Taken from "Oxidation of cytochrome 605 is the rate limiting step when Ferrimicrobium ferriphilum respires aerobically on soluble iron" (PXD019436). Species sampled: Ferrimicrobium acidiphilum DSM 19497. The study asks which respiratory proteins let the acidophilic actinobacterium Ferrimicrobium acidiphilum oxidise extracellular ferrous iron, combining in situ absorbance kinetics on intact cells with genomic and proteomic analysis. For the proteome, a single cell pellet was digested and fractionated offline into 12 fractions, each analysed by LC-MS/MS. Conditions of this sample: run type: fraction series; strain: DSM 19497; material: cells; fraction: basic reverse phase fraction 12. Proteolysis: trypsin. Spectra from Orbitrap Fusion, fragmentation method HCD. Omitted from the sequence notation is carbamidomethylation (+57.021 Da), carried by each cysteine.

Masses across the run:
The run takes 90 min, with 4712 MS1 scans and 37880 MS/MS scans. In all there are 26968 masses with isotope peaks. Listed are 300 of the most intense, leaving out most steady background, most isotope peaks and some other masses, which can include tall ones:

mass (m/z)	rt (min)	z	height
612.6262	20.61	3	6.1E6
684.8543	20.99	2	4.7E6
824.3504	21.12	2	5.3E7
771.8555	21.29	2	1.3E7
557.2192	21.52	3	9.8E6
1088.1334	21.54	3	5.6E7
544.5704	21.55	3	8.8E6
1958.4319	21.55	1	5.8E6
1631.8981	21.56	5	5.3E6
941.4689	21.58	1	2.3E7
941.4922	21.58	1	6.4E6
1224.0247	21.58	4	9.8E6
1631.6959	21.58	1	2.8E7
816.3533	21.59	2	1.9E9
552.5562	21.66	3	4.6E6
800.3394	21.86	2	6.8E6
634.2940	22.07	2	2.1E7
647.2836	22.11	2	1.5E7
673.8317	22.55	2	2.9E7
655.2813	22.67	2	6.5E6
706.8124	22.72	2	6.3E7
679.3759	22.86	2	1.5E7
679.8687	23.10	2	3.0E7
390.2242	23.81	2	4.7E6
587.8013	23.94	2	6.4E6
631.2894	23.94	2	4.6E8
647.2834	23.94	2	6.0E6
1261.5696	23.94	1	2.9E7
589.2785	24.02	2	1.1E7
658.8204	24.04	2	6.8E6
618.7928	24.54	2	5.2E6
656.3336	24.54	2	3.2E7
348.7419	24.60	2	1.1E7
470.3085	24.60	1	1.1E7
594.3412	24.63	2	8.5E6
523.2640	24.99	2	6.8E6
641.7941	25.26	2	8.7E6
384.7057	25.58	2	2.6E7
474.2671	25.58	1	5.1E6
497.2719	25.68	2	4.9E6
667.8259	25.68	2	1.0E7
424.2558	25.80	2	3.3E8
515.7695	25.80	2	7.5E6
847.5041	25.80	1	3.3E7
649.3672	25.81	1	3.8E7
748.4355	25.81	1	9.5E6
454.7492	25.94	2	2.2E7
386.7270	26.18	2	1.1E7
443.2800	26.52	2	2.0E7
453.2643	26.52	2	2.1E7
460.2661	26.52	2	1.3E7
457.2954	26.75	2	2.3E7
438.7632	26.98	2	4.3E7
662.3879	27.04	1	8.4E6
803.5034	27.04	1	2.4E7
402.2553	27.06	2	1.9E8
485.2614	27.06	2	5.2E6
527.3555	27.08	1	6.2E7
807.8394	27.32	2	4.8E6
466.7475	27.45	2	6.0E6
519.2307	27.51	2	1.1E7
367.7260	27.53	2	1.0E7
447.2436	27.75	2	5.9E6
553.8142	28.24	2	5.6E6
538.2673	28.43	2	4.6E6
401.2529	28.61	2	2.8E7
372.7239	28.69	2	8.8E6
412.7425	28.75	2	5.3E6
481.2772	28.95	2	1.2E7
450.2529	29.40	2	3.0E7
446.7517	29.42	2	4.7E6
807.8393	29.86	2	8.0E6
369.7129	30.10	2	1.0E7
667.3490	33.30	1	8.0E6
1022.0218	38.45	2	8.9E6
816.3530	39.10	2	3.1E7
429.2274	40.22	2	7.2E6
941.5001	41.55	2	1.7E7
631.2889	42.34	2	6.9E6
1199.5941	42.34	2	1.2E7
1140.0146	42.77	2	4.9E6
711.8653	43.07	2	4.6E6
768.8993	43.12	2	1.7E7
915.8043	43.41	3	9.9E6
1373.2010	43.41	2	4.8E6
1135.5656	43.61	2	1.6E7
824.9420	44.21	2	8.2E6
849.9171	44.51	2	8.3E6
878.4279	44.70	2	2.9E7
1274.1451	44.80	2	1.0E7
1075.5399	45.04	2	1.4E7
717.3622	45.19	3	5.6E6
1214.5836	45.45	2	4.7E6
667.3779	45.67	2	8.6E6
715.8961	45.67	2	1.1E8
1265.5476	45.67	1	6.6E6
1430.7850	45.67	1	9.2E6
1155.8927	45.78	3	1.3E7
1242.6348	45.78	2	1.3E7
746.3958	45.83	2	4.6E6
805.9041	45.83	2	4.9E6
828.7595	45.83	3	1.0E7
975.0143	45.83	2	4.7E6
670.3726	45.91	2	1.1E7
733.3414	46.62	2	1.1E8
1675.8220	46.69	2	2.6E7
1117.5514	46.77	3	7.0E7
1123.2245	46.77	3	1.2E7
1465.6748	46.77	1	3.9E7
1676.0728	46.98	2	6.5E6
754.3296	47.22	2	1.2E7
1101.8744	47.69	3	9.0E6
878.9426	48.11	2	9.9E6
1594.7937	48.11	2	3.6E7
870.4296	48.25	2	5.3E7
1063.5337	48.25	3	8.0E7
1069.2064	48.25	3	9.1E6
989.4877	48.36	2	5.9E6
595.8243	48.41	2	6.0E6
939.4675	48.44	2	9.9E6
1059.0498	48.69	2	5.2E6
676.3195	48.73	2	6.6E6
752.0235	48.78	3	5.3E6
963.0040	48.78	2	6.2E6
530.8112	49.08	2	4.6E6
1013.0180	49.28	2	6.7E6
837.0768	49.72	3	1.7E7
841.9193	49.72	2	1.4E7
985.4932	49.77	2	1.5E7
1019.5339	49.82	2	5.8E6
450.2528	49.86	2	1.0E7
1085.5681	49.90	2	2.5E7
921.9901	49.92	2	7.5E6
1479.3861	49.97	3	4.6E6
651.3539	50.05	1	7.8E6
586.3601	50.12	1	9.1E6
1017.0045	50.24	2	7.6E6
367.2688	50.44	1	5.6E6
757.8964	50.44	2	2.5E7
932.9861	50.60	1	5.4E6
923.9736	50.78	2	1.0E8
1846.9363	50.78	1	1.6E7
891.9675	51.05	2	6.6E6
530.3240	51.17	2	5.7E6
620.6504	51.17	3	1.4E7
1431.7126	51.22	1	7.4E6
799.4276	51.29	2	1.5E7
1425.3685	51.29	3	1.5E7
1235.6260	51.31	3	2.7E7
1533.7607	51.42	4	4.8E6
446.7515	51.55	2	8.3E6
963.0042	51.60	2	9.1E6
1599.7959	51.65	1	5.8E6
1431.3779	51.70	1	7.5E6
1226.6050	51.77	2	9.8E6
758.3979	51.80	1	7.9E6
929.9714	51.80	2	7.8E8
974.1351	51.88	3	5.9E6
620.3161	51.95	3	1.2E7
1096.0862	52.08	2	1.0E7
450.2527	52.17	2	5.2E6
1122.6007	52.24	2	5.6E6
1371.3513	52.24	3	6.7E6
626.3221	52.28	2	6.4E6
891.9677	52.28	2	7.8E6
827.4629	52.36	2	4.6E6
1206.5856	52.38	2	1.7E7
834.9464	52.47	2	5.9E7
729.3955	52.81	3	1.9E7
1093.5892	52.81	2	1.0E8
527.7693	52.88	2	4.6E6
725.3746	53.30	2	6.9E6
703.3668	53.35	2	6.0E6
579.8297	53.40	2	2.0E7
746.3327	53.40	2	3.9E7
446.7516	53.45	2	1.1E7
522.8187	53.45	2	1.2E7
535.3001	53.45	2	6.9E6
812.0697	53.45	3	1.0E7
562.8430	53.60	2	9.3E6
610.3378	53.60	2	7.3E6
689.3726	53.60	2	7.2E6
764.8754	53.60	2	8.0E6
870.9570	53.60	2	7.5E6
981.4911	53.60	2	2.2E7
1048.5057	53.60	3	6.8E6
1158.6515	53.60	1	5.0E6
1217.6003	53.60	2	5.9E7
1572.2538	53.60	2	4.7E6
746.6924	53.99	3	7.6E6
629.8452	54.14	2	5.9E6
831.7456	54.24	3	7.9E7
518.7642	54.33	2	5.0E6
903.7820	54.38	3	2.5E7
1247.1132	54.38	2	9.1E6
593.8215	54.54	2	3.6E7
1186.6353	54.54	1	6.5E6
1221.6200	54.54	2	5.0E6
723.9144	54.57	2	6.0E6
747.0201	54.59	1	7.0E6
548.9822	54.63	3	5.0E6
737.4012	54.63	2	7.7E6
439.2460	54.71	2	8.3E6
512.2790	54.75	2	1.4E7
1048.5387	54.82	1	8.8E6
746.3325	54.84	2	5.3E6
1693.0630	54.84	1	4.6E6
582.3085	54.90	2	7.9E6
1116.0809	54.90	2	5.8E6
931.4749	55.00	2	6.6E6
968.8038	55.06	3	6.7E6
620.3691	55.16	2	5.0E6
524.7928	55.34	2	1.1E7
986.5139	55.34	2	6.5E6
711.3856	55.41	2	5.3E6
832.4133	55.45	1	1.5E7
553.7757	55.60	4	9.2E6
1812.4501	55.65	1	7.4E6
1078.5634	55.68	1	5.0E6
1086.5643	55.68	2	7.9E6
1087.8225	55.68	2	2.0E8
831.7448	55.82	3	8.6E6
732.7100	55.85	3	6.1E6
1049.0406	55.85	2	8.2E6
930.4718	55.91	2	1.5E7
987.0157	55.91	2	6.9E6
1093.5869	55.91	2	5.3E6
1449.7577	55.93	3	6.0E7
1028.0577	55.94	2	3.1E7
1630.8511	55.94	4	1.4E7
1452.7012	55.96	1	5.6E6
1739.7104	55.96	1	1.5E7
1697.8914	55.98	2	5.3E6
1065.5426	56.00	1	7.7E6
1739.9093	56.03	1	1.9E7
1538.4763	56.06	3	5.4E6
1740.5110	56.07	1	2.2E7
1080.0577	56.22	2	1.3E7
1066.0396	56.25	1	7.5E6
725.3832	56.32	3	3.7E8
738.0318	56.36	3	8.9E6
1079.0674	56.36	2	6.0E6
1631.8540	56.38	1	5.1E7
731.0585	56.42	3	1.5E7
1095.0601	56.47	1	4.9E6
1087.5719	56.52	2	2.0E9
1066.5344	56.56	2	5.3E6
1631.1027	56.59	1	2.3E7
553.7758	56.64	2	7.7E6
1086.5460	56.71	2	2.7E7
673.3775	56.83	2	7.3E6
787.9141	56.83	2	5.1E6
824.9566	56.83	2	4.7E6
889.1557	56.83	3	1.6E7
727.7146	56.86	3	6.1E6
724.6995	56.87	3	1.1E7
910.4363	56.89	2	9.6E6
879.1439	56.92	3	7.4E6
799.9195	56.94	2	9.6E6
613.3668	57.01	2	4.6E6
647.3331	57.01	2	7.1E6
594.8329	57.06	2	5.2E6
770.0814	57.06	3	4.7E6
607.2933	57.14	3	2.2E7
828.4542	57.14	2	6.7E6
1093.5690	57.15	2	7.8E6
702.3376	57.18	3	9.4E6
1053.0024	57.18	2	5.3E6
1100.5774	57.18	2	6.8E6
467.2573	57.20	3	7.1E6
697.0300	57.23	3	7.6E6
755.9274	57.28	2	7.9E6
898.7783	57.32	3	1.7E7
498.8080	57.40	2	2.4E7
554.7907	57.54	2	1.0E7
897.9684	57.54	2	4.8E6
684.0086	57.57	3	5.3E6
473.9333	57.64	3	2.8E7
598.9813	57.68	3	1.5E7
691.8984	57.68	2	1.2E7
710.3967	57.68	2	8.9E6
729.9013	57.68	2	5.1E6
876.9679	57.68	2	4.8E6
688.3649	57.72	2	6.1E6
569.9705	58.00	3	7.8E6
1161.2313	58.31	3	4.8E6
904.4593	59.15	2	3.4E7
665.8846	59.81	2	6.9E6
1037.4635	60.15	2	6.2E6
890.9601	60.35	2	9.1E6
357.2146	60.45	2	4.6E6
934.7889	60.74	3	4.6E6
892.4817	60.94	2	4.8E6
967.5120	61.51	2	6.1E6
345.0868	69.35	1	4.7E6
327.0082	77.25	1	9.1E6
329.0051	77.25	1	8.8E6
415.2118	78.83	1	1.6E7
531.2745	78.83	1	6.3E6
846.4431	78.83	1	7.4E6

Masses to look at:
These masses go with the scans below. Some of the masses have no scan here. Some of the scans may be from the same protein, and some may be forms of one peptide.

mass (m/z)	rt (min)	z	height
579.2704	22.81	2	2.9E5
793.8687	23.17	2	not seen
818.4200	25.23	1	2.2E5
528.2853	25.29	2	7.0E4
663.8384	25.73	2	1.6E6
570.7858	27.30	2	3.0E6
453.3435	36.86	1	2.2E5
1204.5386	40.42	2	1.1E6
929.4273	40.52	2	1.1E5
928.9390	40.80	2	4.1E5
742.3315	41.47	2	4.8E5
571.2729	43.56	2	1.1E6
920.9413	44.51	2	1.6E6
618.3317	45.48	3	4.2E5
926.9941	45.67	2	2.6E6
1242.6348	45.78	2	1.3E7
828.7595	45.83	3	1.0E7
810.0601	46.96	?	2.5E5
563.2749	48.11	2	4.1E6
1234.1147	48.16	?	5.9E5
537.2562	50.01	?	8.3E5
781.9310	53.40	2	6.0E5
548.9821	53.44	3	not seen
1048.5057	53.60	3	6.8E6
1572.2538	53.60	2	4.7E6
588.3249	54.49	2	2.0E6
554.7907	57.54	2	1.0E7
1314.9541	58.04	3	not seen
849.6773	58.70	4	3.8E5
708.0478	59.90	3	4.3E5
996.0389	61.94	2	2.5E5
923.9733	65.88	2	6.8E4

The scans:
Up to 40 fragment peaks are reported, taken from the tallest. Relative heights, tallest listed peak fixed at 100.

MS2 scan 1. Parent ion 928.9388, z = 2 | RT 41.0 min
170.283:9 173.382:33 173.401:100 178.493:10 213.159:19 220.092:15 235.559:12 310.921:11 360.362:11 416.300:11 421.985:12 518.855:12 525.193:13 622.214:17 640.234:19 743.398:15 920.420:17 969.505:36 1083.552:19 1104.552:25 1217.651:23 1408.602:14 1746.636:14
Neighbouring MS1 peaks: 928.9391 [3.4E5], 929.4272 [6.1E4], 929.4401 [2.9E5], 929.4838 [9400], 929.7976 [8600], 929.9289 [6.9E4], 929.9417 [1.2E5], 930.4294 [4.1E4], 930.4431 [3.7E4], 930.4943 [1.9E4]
Ion assignments: 220.092 y2, 525.193 y5, 640.234 y6, 213.159 b2, 1104.552 b10, 1217.651 b11, 622.214 y6-H2O, 920.420 precursor-NH3²⁺
Peptide call: VISLQTYANNIDSM[+15.9949]ASN (90%)
Source protein: Lipoprotein (FEAC_17750, A0A0D8FT10)

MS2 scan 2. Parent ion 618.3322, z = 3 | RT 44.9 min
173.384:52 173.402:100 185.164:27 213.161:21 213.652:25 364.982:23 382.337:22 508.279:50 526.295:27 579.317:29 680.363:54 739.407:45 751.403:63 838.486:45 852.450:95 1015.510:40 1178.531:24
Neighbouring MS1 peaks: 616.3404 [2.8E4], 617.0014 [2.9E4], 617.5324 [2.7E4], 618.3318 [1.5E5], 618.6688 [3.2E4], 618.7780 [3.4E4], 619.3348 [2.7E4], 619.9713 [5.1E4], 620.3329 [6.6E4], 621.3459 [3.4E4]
Ion assignments: 508.279 y4, 579.317 y5, 680.363 y6, 751.403 y7, 852.450 y8, 1015.510 y9, 213.161 b2, 526.295 b6, 739.407 b8, 838.486 b9, 185.164 a2
Peptide call: IVGGQAVNVYTATAPYTK (99%)
Source protein: Lipoprotein (FEAC_17750, A0A0D8FT10)

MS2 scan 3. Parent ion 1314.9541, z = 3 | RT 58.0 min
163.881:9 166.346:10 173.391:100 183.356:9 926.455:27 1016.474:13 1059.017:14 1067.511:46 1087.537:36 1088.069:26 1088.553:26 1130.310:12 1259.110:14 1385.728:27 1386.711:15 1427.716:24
Ion assignments: -
Peptide call: no confident match

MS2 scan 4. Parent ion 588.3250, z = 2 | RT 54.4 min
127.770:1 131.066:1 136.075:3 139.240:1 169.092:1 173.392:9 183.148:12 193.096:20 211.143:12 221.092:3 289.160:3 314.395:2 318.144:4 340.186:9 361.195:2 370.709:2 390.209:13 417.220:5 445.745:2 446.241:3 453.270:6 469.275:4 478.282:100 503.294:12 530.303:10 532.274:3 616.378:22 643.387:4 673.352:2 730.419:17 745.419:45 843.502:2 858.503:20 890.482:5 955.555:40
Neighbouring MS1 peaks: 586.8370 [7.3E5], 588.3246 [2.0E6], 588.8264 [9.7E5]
Ion assignments: 390.209 y3, 503.294 y4, 616.378 y5, 745.419 y6, 858.503 y7, 955.555 y8, 478.282 y8²⁺, 221.092 b2, 318.144 b3, 673.352 b6, 469.275 y8-H2O²⁺, 193.096 a2, 183.148 int(PL-CO), 211.143 int(PL), 340.186 int(PLE), 453.270 int(PLEL), 136.075 immonium Y
Peptide call: GYPLELLSQR (99%)
Source protein: Uncharacterized protein (FEAC_13880, A0A0D8FUV0)

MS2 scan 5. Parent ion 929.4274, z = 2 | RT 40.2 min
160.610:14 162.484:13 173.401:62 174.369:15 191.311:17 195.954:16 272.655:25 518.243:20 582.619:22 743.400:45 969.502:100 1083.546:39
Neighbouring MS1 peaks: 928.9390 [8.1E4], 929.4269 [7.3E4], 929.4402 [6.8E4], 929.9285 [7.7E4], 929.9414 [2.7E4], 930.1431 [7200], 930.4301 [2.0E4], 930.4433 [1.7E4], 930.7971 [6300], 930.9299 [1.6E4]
Ion assignments: 743.400 y7, 969.502 y9, 1083.546 y10
Peptide call: VDGADTSENPEPSLAEAR (60%)
Source protein: Zinc metalloprotease Rip1 (rip1, A0A0D8FVV5), if the peptide is right

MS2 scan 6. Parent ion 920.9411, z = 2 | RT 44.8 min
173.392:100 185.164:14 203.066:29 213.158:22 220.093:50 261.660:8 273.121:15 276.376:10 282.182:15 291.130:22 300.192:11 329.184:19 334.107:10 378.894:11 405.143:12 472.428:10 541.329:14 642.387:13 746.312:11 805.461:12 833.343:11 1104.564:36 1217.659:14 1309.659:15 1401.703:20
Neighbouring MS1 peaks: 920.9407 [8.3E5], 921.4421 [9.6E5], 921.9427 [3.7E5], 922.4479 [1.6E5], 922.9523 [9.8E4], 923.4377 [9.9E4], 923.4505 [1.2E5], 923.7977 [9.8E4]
Against scan 1, the neutral mass is about 16.00 Da lighter. Shared peaks include that scan's b2, b10, b11 and y2.
Ion assignments: 220.093 y2, 291.130 y3, 213.158 b2, 300.192 b3, 541.329 b5, 642.387 b6, 805.461 b7, 1104.564 b10, 1217.659 b11, 203.066 y2-NH3, 273.121 y3-H2O, 405.143 y4-NH3, 833.343 y8-H2O, 282.182 b3-H2O, 1401.703 b13-H2O, 185.164 a2, 329.184 int(SLQ), 334.107 int(DSM)
Peptide call: VISLQTYANNIDSMASN (99%)
Source protein: Lipoprotein (FEAC_17750, A0A0D8FT10)

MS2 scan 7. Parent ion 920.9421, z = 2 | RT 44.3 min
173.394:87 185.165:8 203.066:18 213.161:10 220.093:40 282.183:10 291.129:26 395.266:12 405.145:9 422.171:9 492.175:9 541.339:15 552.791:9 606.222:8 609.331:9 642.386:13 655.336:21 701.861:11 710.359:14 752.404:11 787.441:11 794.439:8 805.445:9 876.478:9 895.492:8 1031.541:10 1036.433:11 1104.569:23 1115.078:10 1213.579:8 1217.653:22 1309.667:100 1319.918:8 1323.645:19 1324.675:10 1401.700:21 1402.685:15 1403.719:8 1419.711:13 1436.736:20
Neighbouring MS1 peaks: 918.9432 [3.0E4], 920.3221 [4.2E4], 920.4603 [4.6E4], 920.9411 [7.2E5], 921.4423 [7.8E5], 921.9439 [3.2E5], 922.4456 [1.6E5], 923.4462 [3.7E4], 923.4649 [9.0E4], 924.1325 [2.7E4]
The same precursor as scan 6 and at about the same time. The peaks in common include scan 6's b2, b5, b6, b7, b10, b11, y2 and y3.
Ion assignments: 220.093 y2, 291.129 y3, 422.171 y4, 1036.433 y10, 213.161 b2, 541.339 b5, 642.386 b6, 805.445 b7, 876.478 b8, 1104.569 b10, 1217.653 b11, 1419.711 b13, 203.066 y2-NH3, 405.145 y4-NH3, 492.175 y5-NH3, 606.222 y6-H2O, 282.183 b3-H2O, 395.266 b4-H2O, 787.441 b7-H2O, 1401.700 b13-H2O, 1402.685 b13-NH3, 185.165 a2
Peptide call: VISLQTYANNIDSMASN (99%)
Source protein: Lipoprotein (FEAC_17750, A0A0D8FT10)

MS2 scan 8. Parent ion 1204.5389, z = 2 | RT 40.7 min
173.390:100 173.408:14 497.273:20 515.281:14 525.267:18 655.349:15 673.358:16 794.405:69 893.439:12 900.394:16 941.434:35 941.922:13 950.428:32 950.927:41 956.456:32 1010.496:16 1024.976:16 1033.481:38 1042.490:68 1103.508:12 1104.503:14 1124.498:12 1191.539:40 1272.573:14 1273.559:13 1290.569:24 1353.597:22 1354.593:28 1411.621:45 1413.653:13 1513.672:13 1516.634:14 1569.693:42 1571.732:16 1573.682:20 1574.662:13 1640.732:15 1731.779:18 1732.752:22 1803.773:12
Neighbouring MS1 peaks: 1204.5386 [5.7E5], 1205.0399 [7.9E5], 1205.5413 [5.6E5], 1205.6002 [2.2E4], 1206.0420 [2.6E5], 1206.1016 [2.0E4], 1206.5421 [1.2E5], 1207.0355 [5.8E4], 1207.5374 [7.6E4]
Ion assignments: -
Peptide call: unassigned

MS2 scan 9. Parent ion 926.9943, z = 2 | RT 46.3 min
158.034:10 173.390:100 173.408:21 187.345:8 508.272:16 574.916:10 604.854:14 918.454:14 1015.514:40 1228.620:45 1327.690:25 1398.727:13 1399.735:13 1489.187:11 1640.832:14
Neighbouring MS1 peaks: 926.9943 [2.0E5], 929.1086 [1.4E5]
Ion assignments: 508.272 y4, 1015.514 y9, 1228.620 y11, 1327.690 y12, 1398.727 y13, 1640.832 y16, 1399.735 y13 13C
Peptide call: IVGGQAVNVYTATAPYTK (90%)
Source protein: Lipoprotein (FEAC_17750, A0A0D8FT10)

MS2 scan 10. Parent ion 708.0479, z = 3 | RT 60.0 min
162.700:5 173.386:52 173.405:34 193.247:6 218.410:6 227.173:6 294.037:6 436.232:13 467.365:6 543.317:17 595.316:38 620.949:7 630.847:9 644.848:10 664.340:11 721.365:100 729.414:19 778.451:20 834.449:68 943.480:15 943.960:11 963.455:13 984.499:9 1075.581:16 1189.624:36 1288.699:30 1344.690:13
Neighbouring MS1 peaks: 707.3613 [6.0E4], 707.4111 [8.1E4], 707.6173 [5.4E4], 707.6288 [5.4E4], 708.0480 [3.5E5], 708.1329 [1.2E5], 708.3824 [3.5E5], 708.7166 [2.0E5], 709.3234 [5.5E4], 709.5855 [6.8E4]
Ion assignments: 436.232 y4, 664.340 y6, 721.365 y7, 834.449 y8, 1344.690 y13, 227.173 b2, 778.451 b7, 1075.581 b10, 1189.624 b11, 595.316 b11²⁺, 1288.699 b12, 644.848 b12²⁺
Peptide call: LLESVHVPAENVIGEVGGFR (90%)
Source protein: Acyl-CoA dehydrogenase (mmgC3, A0A0D8FUZ2)

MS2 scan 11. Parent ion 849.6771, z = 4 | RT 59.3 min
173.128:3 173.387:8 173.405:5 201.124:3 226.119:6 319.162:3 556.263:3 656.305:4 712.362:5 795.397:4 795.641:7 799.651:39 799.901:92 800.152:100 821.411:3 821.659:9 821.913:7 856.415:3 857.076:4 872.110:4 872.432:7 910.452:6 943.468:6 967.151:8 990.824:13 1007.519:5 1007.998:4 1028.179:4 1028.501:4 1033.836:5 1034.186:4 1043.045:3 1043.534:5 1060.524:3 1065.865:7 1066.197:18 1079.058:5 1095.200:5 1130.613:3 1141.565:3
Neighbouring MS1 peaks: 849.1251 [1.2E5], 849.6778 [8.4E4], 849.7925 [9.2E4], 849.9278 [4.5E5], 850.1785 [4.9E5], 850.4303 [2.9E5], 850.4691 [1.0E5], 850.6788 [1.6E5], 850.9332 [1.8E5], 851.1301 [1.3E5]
Ion assignments: 319.162 y3, 1130.613 y11, 1007.519 y20²⁺, 1043.045 y21²⁺, 872.110 y26³⁺, 910.452 y27³⁺, 967.151 y29³⁺, 990.824 y30³⁺, 1065.865 y32³⁺, 799.651 y32⁴⁺, 821.411 y33⁴⁺, 201.124 b2, 173.128 a2, 799.901 y32⁴⁺ 13C, 800.152 y32⁴⁺ 13C2, 821.659 y33⁴⁺ 13C, 821.913 y33⁴⁺ 13C2, 1066.197 y32³⁺ 13C
Peptide call: ISPQAAVDASYHAAGASPTSFHVNETVGIVVN[+0.9840]GK (65%)
Source protein: Lipoprotein (FEAC_17750, A0A0D8FT10), if the peptide is right

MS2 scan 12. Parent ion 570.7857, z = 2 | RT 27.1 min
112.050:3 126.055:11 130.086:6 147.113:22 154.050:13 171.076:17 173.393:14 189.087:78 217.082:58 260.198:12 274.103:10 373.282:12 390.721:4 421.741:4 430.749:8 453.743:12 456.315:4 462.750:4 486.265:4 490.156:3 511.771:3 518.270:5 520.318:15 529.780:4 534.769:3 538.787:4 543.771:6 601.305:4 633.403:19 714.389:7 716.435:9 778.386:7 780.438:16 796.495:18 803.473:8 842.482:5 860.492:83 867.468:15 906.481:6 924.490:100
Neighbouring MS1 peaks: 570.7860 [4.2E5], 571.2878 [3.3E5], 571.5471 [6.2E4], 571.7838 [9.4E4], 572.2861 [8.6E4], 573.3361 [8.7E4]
Ion assignments: 147.113 y1, 260.198 y2, 373.282 y3, 520.318 y4, 633.403 y5, 780.438 y6, 390.721 y6²⁺, 867.468 y7, 924.490 y8, 462.750 y8²⁺, 217.082 b2, 274.103 b3, 130.086 y1-NH3, 456.315 y4-CH4SO, 716.435 y6-CH4SO, 803.473 y7-CH4SO, 860.492 y8-CH4SO, 906.481 y8-H2O, 430.749 y8-CH4SO²⁺, 453.743 y8-H2O²⁺, 518.270 y9-H2O²⁺, 490.156 b5-H2O, 189.087 a2, 538.787 precursor-CH4SO²⁺
Peptide call: SEGSM[+15.9949]LM[+15.9949]LLK (99%)
Source protein: Lipoprotein (FEAC_17750, A0A0D8FT10)

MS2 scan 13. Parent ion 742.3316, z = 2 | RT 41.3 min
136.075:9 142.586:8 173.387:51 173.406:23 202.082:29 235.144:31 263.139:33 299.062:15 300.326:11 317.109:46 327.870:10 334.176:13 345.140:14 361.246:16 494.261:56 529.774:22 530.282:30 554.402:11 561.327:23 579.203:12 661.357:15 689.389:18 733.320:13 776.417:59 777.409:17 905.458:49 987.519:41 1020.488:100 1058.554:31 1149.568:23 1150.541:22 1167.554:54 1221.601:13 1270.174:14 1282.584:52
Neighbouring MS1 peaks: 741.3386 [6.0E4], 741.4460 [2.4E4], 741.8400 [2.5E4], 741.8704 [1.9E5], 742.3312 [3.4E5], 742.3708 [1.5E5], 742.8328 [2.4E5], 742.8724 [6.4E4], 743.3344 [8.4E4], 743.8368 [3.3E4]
Ion assignments: -
Peptide call: none found

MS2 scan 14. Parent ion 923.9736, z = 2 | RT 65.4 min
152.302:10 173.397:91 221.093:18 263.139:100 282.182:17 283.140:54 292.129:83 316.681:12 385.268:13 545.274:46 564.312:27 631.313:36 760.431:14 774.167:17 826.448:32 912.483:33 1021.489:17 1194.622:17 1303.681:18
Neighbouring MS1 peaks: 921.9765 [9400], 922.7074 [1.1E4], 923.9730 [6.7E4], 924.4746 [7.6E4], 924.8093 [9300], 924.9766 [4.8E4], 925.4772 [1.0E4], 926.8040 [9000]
Ion assignments: -
Peptide call: no peptide assigned

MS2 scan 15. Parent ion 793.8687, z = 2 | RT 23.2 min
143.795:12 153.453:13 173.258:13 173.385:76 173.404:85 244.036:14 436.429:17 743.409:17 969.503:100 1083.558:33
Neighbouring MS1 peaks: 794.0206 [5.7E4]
Ion assignments: 743.409 y7, 969.503 y9, 1083.558 y10
Peptide call: ADTSENPEPSLAEAR (60%)
Source protein: Zinc metalloprotease Rip1 (rip1, A0A0D8FVV5), if the peptide is right

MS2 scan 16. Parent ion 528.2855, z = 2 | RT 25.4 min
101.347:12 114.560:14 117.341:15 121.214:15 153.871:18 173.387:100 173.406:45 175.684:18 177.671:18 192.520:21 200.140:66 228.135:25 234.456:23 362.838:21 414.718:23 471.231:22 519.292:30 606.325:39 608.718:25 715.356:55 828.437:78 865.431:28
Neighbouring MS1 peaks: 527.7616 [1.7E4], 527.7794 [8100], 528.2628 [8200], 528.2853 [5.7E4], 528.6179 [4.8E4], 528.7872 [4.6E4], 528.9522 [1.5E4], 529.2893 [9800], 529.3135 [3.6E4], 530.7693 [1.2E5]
Ion assignments: 715.356 y6, 828.437 y7, 414.718 y7²⁺, 228.135 b2, 200.140 a2
Peptide call: NLLTSHGWK (90%)
Source protein: Bacterial extracellular solute-binding protein (FEAC_09250, A0A0D8FVB3)

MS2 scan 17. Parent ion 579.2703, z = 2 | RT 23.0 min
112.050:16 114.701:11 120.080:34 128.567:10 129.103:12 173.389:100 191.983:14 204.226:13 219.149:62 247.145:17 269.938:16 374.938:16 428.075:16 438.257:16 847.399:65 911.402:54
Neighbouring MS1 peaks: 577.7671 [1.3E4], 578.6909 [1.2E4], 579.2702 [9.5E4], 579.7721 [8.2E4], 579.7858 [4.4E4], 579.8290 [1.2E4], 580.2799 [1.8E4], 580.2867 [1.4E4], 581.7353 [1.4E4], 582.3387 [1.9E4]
Ion assignments: 911.402 y9, 247.145 b2, 129.103 y1-H2O, 847.399 y9-CH4SO, 219.149 a2, 120.080 immonium F
Peptide call: FVGDM[+15.9949]AAGVM[+15.9949]K (60%)
Source protein: Uncharacterized protein (FEAC_02510, A0A0D8FY44), if the peptide is right

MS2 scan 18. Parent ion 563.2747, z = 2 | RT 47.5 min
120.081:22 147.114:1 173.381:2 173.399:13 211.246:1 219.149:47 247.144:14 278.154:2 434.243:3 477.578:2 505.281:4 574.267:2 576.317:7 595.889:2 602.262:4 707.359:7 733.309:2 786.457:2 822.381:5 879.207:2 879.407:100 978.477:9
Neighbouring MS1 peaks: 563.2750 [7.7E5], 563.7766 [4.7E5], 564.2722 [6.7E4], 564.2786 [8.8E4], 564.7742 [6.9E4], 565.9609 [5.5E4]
Ion assignments: 147.114 y1, 278.154 y2, 434.243 y4, 505.281 y5, 576.317 y6, 707.359 y7, 822.381 y8, 879.407 y9, 978.477 y10, 247.144 b2, 219.149 a2, 120.081 immonium F
Peptide call: FVGDMAAGVMK (99%)
Source protein: Uncharacterized protein (FEAC_02510, A0A0D8FY44)

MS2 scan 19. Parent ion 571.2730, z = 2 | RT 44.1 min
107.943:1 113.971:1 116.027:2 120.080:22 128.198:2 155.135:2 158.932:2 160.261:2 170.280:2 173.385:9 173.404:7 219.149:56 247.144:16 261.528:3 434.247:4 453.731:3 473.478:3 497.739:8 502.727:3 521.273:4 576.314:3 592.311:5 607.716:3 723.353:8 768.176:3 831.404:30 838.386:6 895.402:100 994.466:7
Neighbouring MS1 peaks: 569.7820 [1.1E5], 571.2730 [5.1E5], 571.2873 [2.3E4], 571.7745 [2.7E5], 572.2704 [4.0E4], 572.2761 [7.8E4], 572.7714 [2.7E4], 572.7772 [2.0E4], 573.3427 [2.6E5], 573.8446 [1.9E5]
Relative to scan 18, this peptide measures about 16.00 Da heavier. Recurring here: scan 18's b2. Shifted by that mass: scan 18's y5 to 521.273, y6 to 592.311, y7 to 723.353, y8 to 838.386, y9 to 895.402.
Ion assignments: 521.273 y5, 592.311 y6, 723.353 y7, 838.386 y8, 895.402 y9, 994.466 y10, 497.739 y10²⁺, 247.144 b2, 831.404 y9-CH4SO, 219.149 a2, 120.080 immonium F
Peptide call: FVGDMAAGVM[+15.9949]K (90%); else FVGDM[+15.9949]AAGVMK (5%)
Same sequence; the site is what is uncertain.
Source protein: Uncharacterized protein (FEAC_02510, A0A0D8FY44)

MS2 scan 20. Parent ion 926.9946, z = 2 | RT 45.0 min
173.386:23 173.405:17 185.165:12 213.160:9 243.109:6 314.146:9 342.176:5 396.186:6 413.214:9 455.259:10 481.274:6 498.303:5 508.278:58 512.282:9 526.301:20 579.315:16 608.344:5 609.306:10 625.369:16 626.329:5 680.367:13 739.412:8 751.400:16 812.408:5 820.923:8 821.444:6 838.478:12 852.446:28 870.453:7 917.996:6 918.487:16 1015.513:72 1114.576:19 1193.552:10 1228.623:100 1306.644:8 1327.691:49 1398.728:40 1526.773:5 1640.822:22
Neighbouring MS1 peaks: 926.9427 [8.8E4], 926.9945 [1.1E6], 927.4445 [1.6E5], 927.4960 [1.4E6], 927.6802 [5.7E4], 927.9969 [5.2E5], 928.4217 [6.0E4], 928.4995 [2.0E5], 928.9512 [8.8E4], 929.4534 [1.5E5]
Same neutral mass as scan 2, at another charge and at about the same time. Recurring here: scan 2's b8, b9, y4, y5, y6, y7, y8 and y9.
Ion assignments: 508.278 y4, 579.315 y5, 680.367 y6, 751.400 y7, 852.446 y8, 1015.513 y9, 1114.576 y10, 1228.623 y11, 1327.691 y12, 1398.728 y13, 1526.773 y14, 1640.822 y16, 820.923 y16²⁺, 870.453 y17²⁺, 213.160 b2, 455.259 b5, 526.301 b6, 625.369 b7, 739.412 b8, 838.478 b9, 812.408 y16-NH3²⁺, 608.344 b7-NH3, 821.444 b9-NH3, 185.165 a2, 498.303 a6, 917.996 precursor-H2O²⁺, 918.487 precursor-NH3²⁺, 243.109 int(GGQ), 314.146 int(GGQA), 342.176 int(VGGQ), 413.214 int(QAVN)
Peptide call: IVGGQAVNVYTATAPYTK (99%)
Source protein: Lipoprotein (FEAC_17750, A0A0D8FT10)

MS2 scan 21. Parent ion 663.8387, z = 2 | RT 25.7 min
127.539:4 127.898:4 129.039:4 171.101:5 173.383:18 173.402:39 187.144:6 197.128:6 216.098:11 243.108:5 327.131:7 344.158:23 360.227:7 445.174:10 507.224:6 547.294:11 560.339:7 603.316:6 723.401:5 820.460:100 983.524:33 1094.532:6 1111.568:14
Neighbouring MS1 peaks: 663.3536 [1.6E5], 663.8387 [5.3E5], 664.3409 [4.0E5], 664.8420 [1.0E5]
Ion assignments: 360.227 y4, 560.339 y6, 723.401 y7, 820.460 y8, 983.524 y9, 1111.568 y10, 216.098 b2, 344.158 b3, 507.224 b4, 547.294 y10-H2O²⁺, 327.131 b3-NH3, 243.108 int(NQ), 603.316 int(PYSIAA)
Peptide call: TNQYPYSIAAAK (99%)
Source protein: Bacterial extracellular solute-binding protein (FEAC_09250, A0A0D8FVB3)

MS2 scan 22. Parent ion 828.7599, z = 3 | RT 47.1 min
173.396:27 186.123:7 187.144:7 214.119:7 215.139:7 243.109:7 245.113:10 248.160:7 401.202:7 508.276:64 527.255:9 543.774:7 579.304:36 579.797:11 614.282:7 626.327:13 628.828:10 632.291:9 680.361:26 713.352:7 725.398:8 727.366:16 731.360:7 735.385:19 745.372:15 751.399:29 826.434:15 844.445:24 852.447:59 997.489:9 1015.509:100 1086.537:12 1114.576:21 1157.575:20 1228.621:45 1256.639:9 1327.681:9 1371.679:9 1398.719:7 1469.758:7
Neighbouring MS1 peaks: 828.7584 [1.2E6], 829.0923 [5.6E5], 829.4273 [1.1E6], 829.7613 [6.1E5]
Relative to scan 2, this peptide measures about 631.28 Da heavier. Shared peaks include that scan's y4, y5, y6, y7, y8 and y9. Moved by the same mass: scan 2's b2 to 844.445 (b9 here), b6 to 1157.575 (b13 here), b9 to 1469.758 (b16 here).
Ion assignments: 248.160 y2, 508.276 y4, 579.304 y5, 680.361 y6, 751.399 y7, 852.447 y8, 1015.509 y9, 1114.576 y10, 1228.621 y11, 1327.681 y12, 1398.719 y13, 215.139 b2, 401.202 b4, 632.291 b7, 745.372 b8, 844.445 b9, 1086.537 b12, 1157.575 b13, 1256.639 b14, 1469.758 b16, 997.489 y9-H2O, 614.282 b7-H2O, 727.366 b8-H2O, 826.434 b9-H2O, 187.144 a2, 186.123 int(VN-CO), 214.119 int(VN), 243.109 int(GGQ)
Peptide call: ITADGSSIVGGQAVNVYTATAPYTK (99%)
Source protein: Lipoprotein (FEAC_17750, A0A0D8FT10)

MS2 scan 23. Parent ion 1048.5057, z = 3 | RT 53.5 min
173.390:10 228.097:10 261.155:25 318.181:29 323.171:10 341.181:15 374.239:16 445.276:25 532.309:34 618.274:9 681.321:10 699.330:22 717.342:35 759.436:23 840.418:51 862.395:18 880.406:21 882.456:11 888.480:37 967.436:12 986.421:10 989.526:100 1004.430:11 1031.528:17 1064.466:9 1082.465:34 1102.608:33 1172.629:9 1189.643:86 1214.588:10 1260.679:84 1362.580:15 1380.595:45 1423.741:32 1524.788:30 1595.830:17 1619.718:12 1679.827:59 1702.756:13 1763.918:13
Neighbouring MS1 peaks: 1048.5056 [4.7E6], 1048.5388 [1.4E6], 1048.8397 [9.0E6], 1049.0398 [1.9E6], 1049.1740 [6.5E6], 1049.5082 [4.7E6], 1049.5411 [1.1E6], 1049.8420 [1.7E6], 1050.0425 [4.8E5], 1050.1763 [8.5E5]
Ion assignments: 261.155 y2, 374.239 y3, 445.276 y4, 532.309 y5, 759.436 y7, 888.480 y8, 989.526 y9, 1102.608 y10, 1189.643 y11, 1260.679 y12, 1423.741 y13, 1524.788 y14, 1595.830 y15, 1763.918 y17, 882.456 y17²⁺, 1031.528 y20²⁺, 618.274 b7, 717.342 b8, 880.406 b9, 967.436 b10, 1082.465 b11, 1380.595 b14, 1619.718 b17, 228.097 b3-H2O, 341.181 b4-H2O, 699.330 b8-H2O, 862.395 b9-H2O, 1362.580 b14-H2O, 1702.756 b18-H2O
Peptide call: GSTISGDVYSDPSNPAATYASLTENLSALNK (99%)
Source protein: Lipoprotein (FEAC_17750, A0A0D8FT10)

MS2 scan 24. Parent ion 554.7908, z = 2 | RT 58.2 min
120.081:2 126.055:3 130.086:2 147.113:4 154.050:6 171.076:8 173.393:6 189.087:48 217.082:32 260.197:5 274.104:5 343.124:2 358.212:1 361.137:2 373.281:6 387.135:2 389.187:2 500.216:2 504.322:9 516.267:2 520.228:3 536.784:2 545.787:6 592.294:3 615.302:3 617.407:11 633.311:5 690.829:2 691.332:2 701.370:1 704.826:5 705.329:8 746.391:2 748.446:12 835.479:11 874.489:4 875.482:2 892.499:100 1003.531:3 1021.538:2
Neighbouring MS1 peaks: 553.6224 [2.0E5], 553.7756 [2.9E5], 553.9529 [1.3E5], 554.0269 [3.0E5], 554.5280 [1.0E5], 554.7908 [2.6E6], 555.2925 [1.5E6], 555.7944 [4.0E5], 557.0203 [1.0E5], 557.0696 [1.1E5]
Relative to scan 12, this peptide measures about 31.99 Da lighter. The peaks in common include scan 12's b2, b3, y1, y2 and y3. Moved by the same mass: that scan's y6 to 748.446, y7 to 835.479, y8 to 892.499.
Ion assignments: 147.113 y1, 260.197 y2, 373.281 y3, 504.322 y4, 617.407 y5, 748.446 y6, 835.479 y7, 892.499 y8, 1021.538 y9, 217.082 b2, 274.104 b3, 361.137 b4, 130.086 y1-NH3, 874.489 y8-H2O, 1003.531 y9-H2O, 343.124 b4-H2O, 189.087 a2, 545.787 precursor-H2O²⁺, 389.187 int(GSML)
Peptide call: SEGSMLMLLK (99%)
Source protein: Lipoprotein (FEAC_17750, A0A0D8FT10)

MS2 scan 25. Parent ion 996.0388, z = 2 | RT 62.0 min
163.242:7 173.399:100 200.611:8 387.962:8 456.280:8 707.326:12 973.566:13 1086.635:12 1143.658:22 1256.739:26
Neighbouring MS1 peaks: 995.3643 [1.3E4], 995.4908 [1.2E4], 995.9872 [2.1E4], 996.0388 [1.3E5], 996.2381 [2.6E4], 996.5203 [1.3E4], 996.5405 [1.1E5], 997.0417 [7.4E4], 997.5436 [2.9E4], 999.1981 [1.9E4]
Ion assignments: 973.566 y9, 1086.635 y10, 1143.658 y11, 1256.739 y12
Peptide call: YEGSGAGILGLTIAIEEVAK (60%)
Source protein: Acyl-CoA dehydrogenase (mmgC3, A0A0D8FUZ2), if the peptide is right

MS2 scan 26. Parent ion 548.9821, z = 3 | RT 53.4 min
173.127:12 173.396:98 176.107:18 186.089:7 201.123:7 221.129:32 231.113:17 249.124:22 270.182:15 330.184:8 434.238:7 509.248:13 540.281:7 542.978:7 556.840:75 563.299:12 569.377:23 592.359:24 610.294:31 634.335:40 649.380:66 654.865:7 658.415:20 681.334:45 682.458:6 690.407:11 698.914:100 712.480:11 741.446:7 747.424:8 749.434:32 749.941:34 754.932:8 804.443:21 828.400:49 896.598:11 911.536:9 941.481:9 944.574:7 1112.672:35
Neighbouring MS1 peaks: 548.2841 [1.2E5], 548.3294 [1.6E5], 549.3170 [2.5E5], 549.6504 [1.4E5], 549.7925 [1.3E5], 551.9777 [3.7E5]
Ion assignments: 658.415 y6, 944.574 y9, 1112.672 y11, 556.840 y11²⁺, 592.359 y12²⁺, 649.380 y13²⁺, 698.914 y14²⁺, 749.434 y15²⁺, 249.124 b2, 690.407 y14-NH3²⁺, 231.113 b2-H2O, 330.184 b3-H2O, 221.129 a2, 542.978 precursor-H2O³⁺, 173.127 int(TV-CO), 186.089 int(NA), 201.123 int(TV), 749.941 y15²⁺ 13C
Peptide call: FTVNAPASAKPITSLK (90%)
Source protein: Lipoprotein (FEAC_17750, A0A0D8FT10)

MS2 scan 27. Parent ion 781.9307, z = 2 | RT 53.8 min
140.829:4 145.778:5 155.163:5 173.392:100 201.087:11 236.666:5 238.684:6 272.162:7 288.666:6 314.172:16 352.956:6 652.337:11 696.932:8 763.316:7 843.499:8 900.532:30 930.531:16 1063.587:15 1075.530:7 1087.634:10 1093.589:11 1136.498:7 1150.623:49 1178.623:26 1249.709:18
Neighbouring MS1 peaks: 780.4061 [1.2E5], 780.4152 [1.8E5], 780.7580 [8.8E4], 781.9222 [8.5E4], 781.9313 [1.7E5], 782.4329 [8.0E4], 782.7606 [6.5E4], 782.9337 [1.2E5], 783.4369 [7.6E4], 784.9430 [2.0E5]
Ion assignments: 930.531 y8, 1093.589 y9, 1150.623 y10, 1249.709 y11, 201.087 b2, 314.172 b3, 1075.530 b10
Peptide call: AEIVGYTNNLSLIR (90%)
Source protein: Uncharacterized protein (FEAC_13880, A0A0D8FUV0)

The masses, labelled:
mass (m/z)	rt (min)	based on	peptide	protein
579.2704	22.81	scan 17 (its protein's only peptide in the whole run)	FVGDM[+15.9949]AAGVM[+15.9949]K (uncertain)	Uncharacterized protein (A0A0D8FY44), if the peptide is right (rests on one peptide)
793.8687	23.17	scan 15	ADTSENPEPSLAEAR (uncertain)	rip1, if the peptide is right
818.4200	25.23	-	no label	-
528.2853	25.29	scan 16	NLLTSHGWK	Bacterial extracellular solute-binding protein (A0A0D8FVB3)
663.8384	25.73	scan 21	TNQYPYSIAAAK	Bacterial extracellular solute-binding protein (A0A0D8FVB3)
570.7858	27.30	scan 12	SEGSM[+15.9949]LM[+15.9949]LLK	Lipoprotein (A0A0D8FT10)
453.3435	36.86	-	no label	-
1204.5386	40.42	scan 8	no label	-
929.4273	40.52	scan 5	VDGADTSENPEPSLAEAR (uncertain)	rip1, if the peptide is right
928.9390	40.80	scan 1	VISLQTYANNIDSM[+15.9949]ASN	Lipoprotein (A0A0D8FT10)
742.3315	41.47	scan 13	no label	-
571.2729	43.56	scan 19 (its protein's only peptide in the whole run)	FVGDMAAGVM[+15.9949]K (site uncertain)	Uncharacterized protein (A0A0D8FY44) (rests on one peptide)
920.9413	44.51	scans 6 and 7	VISLQTYANNIDSMASN	Lipoprotein (A0A0D8FT10)
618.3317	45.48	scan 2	IVGGQAVNVYTATAPYTK	Lipoprotein (A0A0D8FT10)
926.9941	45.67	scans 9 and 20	IVGGQAVNVYTATAPYTK	Lipoprotein (A0A0D8FT10)
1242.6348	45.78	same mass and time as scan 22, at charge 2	ITADGSSIVGGQAVNVYTATAPYTK	Lipoprotein (A0A0D8FT10)
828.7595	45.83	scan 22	ITADGSSIVGGQAVNVYTATAPYTK	Lipoprotein (A0A0D8FT10)
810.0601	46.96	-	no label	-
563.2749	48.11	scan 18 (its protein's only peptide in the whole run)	FVGDMAAGVMK	Uncharacterized protein (A0A0D8FY44) (rests on one peptide)
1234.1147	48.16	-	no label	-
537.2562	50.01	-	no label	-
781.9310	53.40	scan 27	AEIVGYTNNLSLIR	Uncharacterized protein (A0A0D8FUV0)
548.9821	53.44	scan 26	FTVNAPASAKPITSLK	Lipoprotein (A0A0D8FT10)
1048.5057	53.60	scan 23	GSTISGDVYSDPSNPAATYASLTENLSALNK	Lipoprotein (A0A0D8FT10)
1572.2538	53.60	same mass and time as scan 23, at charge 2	GSTISGDVYSDPSNPAATYASLTENLSALNK	Lipoprotein (A0A0D8FT10)
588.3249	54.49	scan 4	GYPLELLSQR	Uncharacterized protein (A0A0D8FUV0)
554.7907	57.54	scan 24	SEGSMLMLLK	Lipoprotein (A0A0D8FT10)
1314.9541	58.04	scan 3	no label	-
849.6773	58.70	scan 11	ISPQAAVDASYHAAGASPTSFHVNETVGIVVN[+0.9840]GK (uncertain)	Lipoprotein (A0A0D8FT10), if the peptide is right
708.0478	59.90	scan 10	LLESVHVPAENVIGEVGGFR	mmgC3
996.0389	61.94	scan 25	YEGSGAGILGLTIAIEEVAK (uncertain)	mmgC3, if the peptide is right
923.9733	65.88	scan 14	no label	-

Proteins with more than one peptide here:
- Scans 1, 2, 6, 7, 9, 12, 20, 22, 23, 24 and 26: 6 peptides of Lipoprotein (FEAC_17750, A0A0D8FT10). These scans cover residues 81-121, 145-161, 185-209 and 290-305 of its 307 residues. Scan 11 may belong here too.
- Scans 4 and 27: 2 peptides of Uncharacterized protein (FEAC_13880, A0A0D8FUV0). These scans cover residues 136-145 and 261-274 of its 305 residues.
- Scans 16 and 21: 2 peptides of Bacterial extracellular solute-binding protein (FEAC_09250, A0A0D8FVB3). These scans cover residues 400-420 of its 612 residues.